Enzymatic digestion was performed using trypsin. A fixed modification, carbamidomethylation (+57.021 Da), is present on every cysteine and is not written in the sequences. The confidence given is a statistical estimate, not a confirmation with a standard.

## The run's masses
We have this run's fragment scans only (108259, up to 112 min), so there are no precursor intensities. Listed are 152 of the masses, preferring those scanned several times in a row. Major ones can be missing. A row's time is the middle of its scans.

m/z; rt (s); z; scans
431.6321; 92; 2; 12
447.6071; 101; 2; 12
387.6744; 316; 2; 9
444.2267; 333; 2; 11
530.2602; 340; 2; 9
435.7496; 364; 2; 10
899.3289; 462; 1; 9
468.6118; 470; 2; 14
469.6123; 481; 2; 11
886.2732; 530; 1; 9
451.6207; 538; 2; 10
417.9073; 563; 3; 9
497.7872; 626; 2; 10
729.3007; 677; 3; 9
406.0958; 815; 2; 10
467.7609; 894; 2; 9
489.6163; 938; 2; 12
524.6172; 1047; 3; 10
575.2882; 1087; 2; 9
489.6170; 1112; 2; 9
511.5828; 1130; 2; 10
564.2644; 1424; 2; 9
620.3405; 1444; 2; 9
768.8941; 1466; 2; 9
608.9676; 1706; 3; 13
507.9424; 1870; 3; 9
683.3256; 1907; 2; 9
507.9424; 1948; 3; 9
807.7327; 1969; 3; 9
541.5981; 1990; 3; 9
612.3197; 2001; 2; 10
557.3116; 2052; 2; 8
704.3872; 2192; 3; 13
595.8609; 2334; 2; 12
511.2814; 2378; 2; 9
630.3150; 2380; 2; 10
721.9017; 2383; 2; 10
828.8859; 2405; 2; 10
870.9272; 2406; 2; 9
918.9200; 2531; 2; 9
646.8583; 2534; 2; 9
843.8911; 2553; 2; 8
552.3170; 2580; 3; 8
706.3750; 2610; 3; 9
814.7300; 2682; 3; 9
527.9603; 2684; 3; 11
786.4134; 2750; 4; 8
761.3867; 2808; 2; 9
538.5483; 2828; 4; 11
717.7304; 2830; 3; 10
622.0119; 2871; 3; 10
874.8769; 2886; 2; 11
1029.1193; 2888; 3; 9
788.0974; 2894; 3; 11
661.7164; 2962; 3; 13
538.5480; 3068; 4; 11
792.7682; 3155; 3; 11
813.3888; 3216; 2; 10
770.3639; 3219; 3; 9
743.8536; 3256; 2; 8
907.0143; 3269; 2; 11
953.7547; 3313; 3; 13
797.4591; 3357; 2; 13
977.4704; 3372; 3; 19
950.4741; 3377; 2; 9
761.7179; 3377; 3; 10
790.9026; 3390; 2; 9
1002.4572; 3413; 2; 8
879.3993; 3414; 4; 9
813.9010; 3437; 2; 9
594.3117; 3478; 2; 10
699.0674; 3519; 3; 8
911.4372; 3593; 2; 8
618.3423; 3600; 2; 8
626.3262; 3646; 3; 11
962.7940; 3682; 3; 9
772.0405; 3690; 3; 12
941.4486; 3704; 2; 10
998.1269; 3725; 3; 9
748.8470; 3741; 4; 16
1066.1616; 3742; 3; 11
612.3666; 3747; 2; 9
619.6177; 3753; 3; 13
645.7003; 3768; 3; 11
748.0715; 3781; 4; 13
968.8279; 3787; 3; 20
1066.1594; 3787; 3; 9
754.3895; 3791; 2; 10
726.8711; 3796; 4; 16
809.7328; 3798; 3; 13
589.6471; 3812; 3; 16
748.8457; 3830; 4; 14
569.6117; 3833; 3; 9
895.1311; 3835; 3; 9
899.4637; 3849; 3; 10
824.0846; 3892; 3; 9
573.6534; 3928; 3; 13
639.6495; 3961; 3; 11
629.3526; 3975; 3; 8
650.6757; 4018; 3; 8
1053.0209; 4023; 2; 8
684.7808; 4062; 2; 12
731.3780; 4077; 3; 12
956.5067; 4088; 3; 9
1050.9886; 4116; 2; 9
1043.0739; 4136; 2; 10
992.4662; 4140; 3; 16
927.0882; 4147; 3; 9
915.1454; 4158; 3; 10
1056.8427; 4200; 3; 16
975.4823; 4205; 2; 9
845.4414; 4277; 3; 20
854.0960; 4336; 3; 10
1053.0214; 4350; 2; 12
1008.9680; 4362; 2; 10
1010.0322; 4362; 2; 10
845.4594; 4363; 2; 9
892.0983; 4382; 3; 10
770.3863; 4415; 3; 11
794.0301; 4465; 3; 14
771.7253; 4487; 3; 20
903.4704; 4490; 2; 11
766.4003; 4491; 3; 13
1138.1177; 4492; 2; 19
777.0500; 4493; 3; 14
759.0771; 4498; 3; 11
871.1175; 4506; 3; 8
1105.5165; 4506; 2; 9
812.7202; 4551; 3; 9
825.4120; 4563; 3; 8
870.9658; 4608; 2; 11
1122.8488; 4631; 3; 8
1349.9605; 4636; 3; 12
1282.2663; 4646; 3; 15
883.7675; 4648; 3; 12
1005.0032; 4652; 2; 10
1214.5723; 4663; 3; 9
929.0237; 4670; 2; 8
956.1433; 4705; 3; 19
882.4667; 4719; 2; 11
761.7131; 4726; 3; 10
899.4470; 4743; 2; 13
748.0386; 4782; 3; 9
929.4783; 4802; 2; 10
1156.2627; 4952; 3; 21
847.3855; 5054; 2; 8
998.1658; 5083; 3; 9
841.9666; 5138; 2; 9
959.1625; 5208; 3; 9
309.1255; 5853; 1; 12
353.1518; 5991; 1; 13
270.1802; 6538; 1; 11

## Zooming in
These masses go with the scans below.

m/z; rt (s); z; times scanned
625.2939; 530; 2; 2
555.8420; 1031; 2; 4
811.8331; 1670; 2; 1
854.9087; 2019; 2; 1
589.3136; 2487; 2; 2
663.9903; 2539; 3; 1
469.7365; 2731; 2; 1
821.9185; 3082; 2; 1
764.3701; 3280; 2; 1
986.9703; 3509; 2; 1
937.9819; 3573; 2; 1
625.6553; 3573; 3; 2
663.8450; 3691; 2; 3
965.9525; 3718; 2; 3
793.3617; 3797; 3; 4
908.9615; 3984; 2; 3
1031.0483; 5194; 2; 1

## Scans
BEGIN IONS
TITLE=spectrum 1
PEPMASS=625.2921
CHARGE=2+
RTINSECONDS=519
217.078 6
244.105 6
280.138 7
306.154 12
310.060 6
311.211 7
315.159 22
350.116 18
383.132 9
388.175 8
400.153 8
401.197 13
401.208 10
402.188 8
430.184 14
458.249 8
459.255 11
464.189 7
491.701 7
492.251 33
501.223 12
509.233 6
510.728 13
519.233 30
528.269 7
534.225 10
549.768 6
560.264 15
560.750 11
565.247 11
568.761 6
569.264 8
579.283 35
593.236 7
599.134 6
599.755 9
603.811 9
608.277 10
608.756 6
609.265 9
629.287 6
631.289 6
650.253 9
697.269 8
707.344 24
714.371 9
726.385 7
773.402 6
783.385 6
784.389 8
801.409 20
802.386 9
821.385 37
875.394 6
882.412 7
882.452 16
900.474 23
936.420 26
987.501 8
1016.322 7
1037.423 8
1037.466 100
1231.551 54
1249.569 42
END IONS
What it could be:
- SKIEAAGGSVSED - 99%
Peak labels: 900.474 (b10) | 801.409 (b9) | 350.116 (y3) | 882.452 (b10-H2O) | 401.208 (b9(2+)) | 714.371 (b8) | 650.253 (y7) | 458.249 (b4) | 987.501 (b11) | 784.389 (b9-NH3) | 593.236 (y6) | 311.211 (b3-H2O) | 549.768 (b12-H2O(2+)) | 783.385 (b9-H2O)

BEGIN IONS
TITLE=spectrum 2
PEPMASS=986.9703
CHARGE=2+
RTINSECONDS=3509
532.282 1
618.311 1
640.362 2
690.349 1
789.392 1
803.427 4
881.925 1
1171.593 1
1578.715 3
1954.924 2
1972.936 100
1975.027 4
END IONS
What it could be:
- [Gln->pyro-Glu]-QVAIHSAEMVDYLNNTGK - 60%
Peak labels: 1972.936 (p) | 1578.715 (y14) | 532.282 (b5) | 690.349 (b7) | 881.925 (y16(2+))

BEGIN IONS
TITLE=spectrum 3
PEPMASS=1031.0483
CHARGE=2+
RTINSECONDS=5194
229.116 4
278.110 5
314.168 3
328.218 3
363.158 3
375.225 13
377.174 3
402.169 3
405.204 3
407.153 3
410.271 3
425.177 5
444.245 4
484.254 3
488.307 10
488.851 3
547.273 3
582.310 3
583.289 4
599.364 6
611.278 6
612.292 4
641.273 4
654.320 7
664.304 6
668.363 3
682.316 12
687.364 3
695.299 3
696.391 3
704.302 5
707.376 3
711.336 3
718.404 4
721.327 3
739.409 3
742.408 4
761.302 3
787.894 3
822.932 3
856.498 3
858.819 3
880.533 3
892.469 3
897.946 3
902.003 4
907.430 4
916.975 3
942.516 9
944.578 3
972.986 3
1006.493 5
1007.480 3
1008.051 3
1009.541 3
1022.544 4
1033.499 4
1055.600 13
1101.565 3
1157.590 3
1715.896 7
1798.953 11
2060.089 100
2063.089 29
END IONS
What it could be:
- VYNFSAGPAVLPEEVLKEV - 90%
Peak labels: 1055.600 (y9) | 375.225 (y3) | 682.316 (b6) | 1798.953 (y17) | 488.307 (y4) | 942.516 (y8) | 654.320 (a6) | 611.278 (b5) | 664.304 (b6-H2O) | 1006.493 (b10) | 425.177 (internal YNF) | 907.430 (b9) | 229.116 (y2-H2O) | 583.289 (a5) | 1022.544 (p-NH3(2+)) | 721.327 (b7-H2O) | 696.391 (internal PEEVLK) | 1101.565 (b11-H2O) | 972.986 (y18-NH3(2+))

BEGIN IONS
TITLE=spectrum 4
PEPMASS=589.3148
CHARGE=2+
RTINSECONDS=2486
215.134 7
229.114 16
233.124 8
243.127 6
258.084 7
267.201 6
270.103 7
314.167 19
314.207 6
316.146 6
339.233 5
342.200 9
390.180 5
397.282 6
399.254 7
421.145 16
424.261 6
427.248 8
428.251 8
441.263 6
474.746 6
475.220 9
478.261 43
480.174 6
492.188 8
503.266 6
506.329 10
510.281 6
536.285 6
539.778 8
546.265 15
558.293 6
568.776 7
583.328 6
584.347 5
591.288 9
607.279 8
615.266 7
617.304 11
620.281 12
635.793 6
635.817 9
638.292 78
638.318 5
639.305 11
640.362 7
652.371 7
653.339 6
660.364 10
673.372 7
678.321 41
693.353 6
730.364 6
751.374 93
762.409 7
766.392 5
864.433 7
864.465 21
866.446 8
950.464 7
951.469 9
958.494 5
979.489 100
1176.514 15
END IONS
What it could be:
- VVDLICPYAK - 99%
Peak labels: 979.489 (y8) | 751.374 (y6) | 638.292 (y5) | 478.261 (y4) | 864.465 (y7) | 314.167 (b3) | 229.114 (internal DL) | 342.200 (internal DLI) | 492.188 (internal CPYA) | 427.248 (b4) | 539.778 (y9(2+)) | 399.254 (a4)

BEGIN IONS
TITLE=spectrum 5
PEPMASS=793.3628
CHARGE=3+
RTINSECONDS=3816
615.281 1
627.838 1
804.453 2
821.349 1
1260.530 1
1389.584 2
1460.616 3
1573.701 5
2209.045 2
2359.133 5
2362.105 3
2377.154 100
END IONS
What it could be:
- ACDLHLTEAFASAGLDSGSNWR - 60%
Peak labels: 821.349 (y7) | 615.281 (b11(2+))

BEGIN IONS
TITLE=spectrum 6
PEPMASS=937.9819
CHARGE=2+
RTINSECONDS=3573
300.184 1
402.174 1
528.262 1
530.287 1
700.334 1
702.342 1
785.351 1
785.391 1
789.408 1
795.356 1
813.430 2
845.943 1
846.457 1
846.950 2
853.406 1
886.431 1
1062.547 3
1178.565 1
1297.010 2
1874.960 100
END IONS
What it could be:
- NAICLQLPIGKEDEFK - 60%
Peak labels: 1874.960 (p) | 1062.547 (y9) | 813.430 (b7) | 700.334 (b6)

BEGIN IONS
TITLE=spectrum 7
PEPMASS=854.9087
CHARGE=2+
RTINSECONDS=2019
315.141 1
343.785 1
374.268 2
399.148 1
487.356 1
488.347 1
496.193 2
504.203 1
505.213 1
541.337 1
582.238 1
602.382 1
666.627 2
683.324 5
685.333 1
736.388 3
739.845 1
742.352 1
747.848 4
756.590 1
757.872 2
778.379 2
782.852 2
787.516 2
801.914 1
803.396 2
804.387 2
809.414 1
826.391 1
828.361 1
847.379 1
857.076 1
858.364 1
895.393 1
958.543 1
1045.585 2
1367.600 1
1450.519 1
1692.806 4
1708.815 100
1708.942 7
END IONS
What it could be:
- TLECCSGDLADLKVK - 90%
Peak labels: 1708.815 (p) | 683.324 (y12(2+)) | 747.848 (y13(2+)) | 1045.585 (y10) | 804.387 (y14(2+)) | 374.268 (y3) | 504.203 (b4) | 602.382 (y5) | 958.543 (y9) | 487.356 (y4)

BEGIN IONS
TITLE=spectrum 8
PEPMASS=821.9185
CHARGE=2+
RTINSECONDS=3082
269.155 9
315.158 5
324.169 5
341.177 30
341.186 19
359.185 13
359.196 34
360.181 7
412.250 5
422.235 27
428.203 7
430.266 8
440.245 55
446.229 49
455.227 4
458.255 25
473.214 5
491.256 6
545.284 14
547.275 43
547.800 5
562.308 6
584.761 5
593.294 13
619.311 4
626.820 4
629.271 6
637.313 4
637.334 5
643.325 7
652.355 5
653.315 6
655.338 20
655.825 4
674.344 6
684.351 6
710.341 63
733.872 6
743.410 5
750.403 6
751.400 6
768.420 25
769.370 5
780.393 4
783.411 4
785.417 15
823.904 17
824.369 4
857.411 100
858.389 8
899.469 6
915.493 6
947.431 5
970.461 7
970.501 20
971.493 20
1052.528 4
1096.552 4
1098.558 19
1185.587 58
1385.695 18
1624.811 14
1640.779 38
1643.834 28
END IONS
What it could be:
- GTVTVSQIFYTSPSR - 99%
Peak labels: 857.411 (y7) | 710.341 (y6) | 1185.587 (y10) | 440.245 (b5-H2O) | 446.229 (y4) | 547.275 (y5) | 359.196 (b4) | 458.255 (b5) | 768.420 (b8-H2O) | 655.338 (b7-H2O) | 970.501 (y8) | 341.186 (b4-H2O) | 1098.558 (y9) | 1385.695 (y12) | 545.284 (b6) | 593.294 (y10(2+)) | 430.266 (a5) | 915.493 (b9-H2O) | 733.872 (y13-H2O(2+)) | 684.351 (y12-H2O(2+)) | 1096.552 (b10)

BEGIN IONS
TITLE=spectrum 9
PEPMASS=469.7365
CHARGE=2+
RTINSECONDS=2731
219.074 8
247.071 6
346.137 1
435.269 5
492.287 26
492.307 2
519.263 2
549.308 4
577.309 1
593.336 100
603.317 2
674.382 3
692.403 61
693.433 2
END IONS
What it could be:
- DMVTGFIR - 99%
Peak labels: 593.336 (y5) | 692.403 (y6) | 492.287 (y4) | 219.074 (a2) | 247.071 (b2) | 435.269 (y3) | 674.382 (y6-H2O) | 346.137 (b3)

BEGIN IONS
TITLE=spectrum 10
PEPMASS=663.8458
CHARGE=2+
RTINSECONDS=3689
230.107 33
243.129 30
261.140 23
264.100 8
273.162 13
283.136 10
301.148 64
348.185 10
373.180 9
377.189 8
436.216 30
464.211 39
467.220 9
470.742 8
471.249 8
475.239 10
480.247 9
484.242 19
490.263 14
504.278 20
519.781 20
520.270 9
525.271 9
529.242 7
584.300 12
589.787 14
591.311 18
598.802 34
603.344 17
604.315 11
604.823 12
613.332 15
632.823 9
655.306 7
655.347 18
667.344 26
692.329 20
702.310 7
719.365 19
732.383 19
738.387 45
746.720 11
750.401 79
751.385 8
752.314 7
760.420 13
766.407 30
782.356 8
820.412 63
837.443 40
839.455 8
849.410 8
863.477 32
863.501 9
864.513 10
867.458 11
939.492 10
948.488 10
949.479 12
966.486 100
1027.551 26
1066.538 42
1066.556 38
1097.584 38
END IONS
What it could be:
- TQAYIDKFVEL - 99%
Peak labels: 750.401 (y6) | 301.148 (b3) | 820.412 (b7) | 464.211 (b4) | 1066.556 (b9) | 1097.584 (y9) | 230.107 (b2) | 863.477 (y7) | 436.216 (a4) | 243.129 (y2-H2O) | 261.140 (y2) | 692.329 (b6) | 504.278 (internal IDKF) | 484.242 (b8(2+)) | 732.383 (y6-H2O) | 655.347 (p-NH3(2+)) | 613.332 (y10(2+)) | 490.263 (internal DKFV) | 589.787 (b10-NH3(2+)) | 949.479 (b8-H2O) | 604.823 (y10-NH3(2+)) | 604.315 (y10-H2O(2+)) | 475.239 (b8-H2O(2+)) | 283.136 (b3-H2O) | 520.270 (internal YIDK) | 525.271 (b9-NH3(2+))

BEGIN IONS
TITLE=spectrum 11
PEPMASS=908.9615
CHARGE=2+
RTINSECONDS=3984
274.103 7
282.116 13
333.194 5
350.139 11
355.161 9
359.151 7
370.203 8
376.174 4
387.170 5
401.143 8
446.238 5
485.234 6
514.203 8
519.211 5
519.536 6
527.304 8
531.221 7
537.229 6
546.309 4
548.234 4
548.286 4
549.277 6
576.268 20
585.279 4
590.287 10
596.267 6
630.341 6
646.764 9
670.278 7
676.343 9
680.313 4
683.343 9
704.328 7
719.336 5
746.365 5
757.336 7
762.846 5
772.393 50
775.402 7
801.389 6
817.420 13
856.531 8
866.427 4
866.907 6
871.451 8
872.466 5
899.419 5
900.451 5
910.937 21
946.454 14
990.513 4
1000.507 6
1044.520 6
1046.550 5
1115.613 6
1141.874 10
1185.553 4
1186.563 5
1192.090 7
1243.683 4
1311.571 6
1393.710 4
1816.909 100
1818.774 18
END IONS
What it could be:
- IQNGYQIEVPDNWLK - 90%
Peak labels: 1816.909 (p) | 772.393 (y6) | 576.268 (b5) | 946.454 (b8) | 817.420 (b7) | 871.451 (y7) | 704.328 (b6) | 1000.507 (y8) | 900.451 (p-NH3(2+)) | 548.286 (y9-H2O(2+))

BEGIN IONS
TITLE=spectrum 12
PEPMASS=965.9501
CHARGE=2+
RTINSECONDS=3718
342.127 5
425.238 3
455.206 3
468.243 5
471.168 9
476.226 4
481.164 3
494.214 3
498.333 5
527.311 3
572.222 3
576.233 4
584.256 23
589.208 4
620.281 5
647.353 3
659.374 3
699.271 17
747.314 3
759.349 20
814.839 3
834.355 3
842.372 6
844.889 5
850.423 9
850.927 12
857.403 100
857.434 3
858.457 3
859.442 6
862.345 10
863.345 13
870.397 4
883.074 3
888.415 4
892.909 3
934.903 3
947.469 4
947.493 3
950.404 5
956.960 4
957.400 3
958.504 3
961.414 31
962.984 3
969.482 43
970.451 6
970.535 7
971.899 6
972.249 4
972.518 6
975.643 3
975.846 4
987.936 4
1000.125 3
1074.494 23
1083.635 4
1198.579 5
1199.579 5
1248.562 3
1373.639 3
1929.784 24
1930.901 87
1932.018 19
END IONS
What it could be:
- DPEELDYVIPGNDDAIR - 75%
Peak labels: 857.403 (y8) | 1930.901 (p) | 961.414 (b8) | 584.256 (b5) | 1074.494 (b9) | 699.271 (b6) | 862.345 (b7) | 471.168 (b4) | 342.127 (b3) | 956.960 (p-H2O(2+)) | 747.314 (internal PEELDY)

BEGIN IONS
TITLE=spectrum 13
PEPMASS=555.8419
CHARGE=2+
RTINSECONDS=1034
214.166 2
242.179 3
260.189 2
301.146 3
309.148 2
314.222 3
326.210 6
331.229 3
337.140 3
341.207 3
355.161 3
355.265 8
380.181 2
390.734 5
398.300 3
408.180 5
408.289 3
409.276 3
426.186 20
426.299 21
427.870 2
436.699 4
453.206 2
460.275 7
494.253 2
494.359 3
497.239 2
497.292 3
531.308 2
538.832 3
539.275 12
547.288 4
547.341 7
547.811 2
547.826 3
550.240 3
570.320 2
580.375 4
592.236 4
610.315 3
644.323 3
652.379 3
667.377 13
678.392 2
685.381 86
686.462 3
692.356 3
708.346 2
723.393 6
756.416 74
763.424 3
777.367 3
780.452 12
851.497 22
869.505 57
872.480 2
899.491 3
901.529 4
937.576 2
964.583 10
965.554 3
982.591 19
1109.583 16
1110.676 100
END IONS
What it could be:
- KLLAPGAEAIK - 99%
Peak labels: 1110.676 (p) | 685.381 (y7) | 756.416 (y8) | 869.505 (y9) | 851.497 (b9) | 426.299 (b4) | 982.591 (y10) | 667.377 (y7-H2O) | 539.275 (internal PGAEAI) | 780.452 (b8) | 964.583 (b10) | 355.265 (b3) | 460.275 (y4) | 547.341 (p-NH3(2+)) | 326.210 (b7(2+)) | 390.734 (b8(2+)) | 580.375 (b6) | 331.229 (y3) | 409.276 (b4-NH3) | 763.424 (b8-NH3) | 242.179 (b2) | 355.161 (internal PGAE) | 408.289 (b4-H2O) | 965.554 (y10-NH3) | 531.308 (y5) | 570.320 (y6-H2O)

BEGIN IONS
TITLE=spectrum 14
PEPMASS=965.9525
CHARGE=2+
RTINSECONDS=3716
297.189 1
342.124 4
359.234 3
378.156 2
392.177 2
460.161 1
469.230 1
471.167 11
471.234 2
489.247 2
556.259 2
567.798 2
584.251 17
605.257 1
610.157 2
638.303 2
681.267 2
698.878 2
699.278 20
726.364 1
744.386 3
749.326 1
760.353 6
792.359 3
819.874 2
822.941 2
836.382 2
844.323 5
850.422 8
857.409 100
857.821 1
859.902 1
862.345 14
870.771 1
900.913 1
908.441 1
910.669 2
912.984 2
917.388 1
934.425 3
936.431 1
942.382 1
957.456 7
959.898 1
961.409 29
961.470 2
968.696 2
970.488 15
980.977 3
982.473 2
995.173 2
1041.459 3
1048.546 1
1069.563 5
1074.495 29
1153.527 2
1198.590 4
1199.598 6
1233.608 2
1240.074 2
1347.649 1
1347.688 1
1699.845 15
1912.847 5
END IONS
What it could be:
- DPEELDYVIPGNDDAIR - 99%
Peak labels: 857.409 (y8) | 1074.495 (b9) | 961.409 (b8) | 699.278 (b6) | 584.251 (b5) | 970.488 (y9) | 862.345 (b7) | 471.167 (b4) | 957.456 (p-NH3(2+)) | 760.353 (y7) | 1069.563 (y10) | 844.323 (b7-H2O) | 342.124 (b3) | 359.234 (y3) | 556.259 (a5) | 681.267 (b6-H2O) | 1153.527 (b10-H2O) | 392.177 (internal LDY) | 908.441 (y16(2+)) | 469.230 (internal PEEL) | 1347.649 (y12) | 859.902 (y15(2+))

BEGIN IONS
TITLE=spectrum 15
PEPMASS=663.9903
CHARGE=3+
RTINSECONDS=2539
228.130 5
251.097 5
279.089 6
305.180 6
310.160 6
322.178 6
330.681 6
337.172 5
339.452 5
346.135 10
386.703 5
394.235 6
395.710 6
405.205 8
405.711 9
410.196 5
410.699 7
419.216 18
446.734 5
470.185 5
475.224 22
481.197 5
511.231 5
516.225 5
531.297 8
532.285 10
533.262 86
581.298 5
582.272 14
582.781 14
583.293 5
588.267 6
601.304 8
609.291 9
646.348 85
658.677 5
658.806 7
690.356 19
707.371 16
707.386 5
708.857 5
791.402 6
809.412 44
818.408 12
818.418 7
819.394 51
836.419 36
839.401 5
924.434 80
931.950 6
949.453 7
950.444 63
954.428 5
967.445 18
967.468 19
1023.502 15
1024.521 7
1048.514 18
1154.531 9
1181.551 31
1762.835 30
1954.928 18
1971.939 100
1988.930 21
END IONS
What it could be:
- QVAIHSAEMVDYLNNTGK - 99%
Peak labels: 533.262 (y5) | 646.348 (y6) | 924.434 (y8) | 950.444 (b9-NH3) | 819.394 (b8-NH3) | 809.412 (y7) | 836.419 (b8) | 1181.551 (b11) | 1762.835 (y16) | 475.224 (b9-H2O(2+)) | 967.468 (b9) | 690.356 (b7-NH3) | 419.216 (y4) | 1048.514 (b10-H2O) | 1023.502 (y9) | 582.272 (b11-H2O(2+)) | 532.285 (b5-NH3) | 1154.531 (y10) | 405.205 (y7(2+)) | 531.297 (b5-H2O) | 949.453 (b9-H2O) | 818.418 (b8-H2O) | 791.402 (y7-H2O) | 305.180 (y3) | 310.160 (b6-NH3(2+)) | 394.235 (b4-H2O) | 707.386 (b7) | 228.130 (b2) | 410.196 (b8-NH3(2+))

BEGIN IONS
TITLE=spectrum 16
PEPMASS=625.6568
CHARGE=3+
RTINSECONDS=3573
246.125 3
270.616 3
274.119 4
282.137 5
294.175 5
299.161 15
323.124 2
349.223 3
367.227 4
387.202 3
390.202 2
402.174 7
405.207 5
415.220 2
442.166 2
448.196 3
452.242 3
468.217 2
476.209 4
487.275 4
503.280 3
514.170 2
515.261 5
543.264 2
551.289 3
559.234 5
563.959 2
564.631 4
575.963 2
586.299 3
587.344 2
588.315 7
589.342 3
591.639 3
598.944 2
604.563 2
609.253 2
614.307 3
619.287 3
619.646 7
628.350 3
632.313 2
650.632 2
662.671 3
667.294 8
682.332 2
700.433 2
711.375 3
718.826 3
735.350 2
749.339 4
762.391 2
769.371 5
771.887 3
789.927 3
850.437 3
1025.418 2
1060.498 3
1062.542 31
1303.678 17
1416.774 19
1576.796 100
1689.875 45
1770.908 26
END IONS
What it could be:
- NAICLQLPIGKEDEFK - 90%
Peak labels: 1576.796 (y13) | 1689.875 (y14) | 1062.542 (y9) | 1416.774 (y12) | 1303.678 (y11) | 667.294 (y5) | 588.315 (y10(2+)) | 619.646 (p-H2O(3+)) | 405.207 (y3-H2O) | 294.175 (y2) | 515.261 (internal ICLQ) | 274.119 (internal IC) | 246.125 (internal IC-CO) | 387.202 (internal ICL) | 442.166 (b4-NH3) | 682.332 (b6-H2O)

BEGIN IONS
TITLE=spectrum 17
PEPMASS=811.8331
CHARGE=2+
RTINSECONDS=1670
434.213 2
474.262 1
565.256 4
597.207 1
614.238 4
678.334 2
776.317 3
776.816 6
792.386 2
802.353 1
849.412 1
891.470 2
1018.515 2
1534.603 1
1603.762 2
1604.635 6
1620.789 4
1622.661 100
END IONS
What it could be:
- APTDNDCGNLMQMR - 90%
Peak labels: 1622.661 (p) | 565.256 (y4) | 614.238 (b6) | 776.317 (y13(2+)) | 434.213 (y3) | 678.334 (y5) | 792.386 (y6) | 597.207 (b6-NH3) | 849.412 (y7) | 1534.603 (y13-NH3)

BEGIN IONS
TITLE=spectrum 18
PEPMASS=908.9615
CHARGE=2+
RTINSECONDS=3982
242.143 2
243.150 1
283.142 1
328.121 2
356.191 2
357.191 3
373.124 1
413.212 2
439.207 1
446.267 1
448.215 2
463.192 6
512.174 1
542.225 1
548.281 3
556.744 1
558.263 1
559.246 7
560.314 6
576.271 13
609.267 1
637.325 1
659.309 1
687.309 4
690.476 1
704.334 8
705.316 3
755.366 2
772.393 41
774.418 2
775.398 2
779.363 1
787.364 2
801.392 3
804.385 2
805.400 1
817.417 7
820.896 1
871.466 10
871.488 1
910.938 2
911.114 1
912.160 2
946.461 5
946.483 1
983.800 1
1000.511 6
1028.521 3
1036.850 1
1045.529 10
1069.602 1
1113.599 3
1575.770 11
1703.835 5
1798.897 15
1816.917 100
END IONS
The same precursor as scan 11 and at about the same time. Recurring here: that scan's b5, b6, b7, b8, y6, y7 and y8.
What it could be:
- IQNGYQIEVPDNWLK - 99%
Peak labels: 1816.917 (p) | 772.393 (y6) | 576.271 (b5) | 1575.770 (y13) | 871.466 (y7) | 1045.529 (b9) | 704.334 (b6) | 559.246 (b5-NH3) | 817.417 (b7) | 560.314 (y4) | 463.192 (internal QNGY) | 1000.511 (y8) | 1703.835 (y14) | 946.461 (b8) | 687.309 (b6-NH3) | 1113.599 (y9) | 548.281 (a5) | 413.212 (b4) | 755.366 (y6-NH3) | 356.191 (b3) | 558.263 (b5-H2O)

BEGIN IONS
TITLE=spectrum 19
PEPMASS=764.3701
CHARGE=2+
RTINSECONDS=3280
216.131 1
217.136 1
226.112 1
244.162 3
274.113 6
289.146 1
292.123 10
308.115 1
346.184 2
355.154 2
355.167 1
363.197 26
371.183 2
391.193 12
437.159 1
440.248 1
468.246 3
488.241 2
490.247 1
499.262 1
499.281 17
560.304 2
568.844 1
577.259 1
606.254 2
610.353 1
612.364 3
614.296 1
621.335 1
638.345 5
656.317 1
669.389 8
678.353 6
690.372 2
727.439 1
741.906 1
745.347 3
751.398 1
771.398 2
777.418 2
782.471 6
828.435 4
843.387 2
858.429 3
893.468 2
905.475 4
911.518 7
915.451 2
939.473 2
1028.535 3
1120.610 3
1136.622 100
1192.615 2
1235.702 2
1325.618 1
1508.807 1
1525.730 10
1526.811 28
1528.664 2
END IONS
What it could be:
- DGYTSVQVGFGEIR - 90%
Peak labels: 678.353 (y6) | 905.475 (y8) | 777.418 (y7) | 1192.615 (y11) | 621.335 (y5) | 308.115 (a3) | 437.159 (b4)

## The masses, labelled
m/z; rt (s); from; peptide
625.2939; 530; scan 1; SKIEAAGGSVSED
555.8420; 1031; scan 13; KLLAPGAEAIK
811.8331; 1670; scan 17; APTDNDCGNLMQMR
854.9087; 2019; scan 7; TLECCSGDLADLKVK
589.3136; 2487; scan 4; VVDLICPYAK
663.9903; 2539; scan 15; QVAIHSAEMVDYLNNTGK
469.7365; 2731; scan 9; DMVTGFIR
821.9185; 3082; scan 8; GTVTVSQIFYTSPSR
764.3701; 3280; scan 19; DGYTSVQVGFGEIR
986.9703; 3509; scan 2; [Gln->pyro-Glu]-QVAIHSAEMVDYLNNTGK (uncertain)
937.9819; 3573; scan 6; NAICLQLPIGKEDEFK (uncertain)
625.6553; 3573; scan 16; NAICLQLPIGKEDEFK
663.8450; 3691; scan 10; TQAYIDKFVEL
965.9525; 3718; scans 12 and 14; DPEELDYVIPGNDDAIR
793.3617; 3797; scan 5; ACDLHLTEAFASAGLDSGSNWR (uncertain)
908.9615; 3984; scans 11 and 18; IQNGYQIEVPDNWLK
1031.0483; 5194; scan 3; VYNFSAGPAVLPEEVLKEV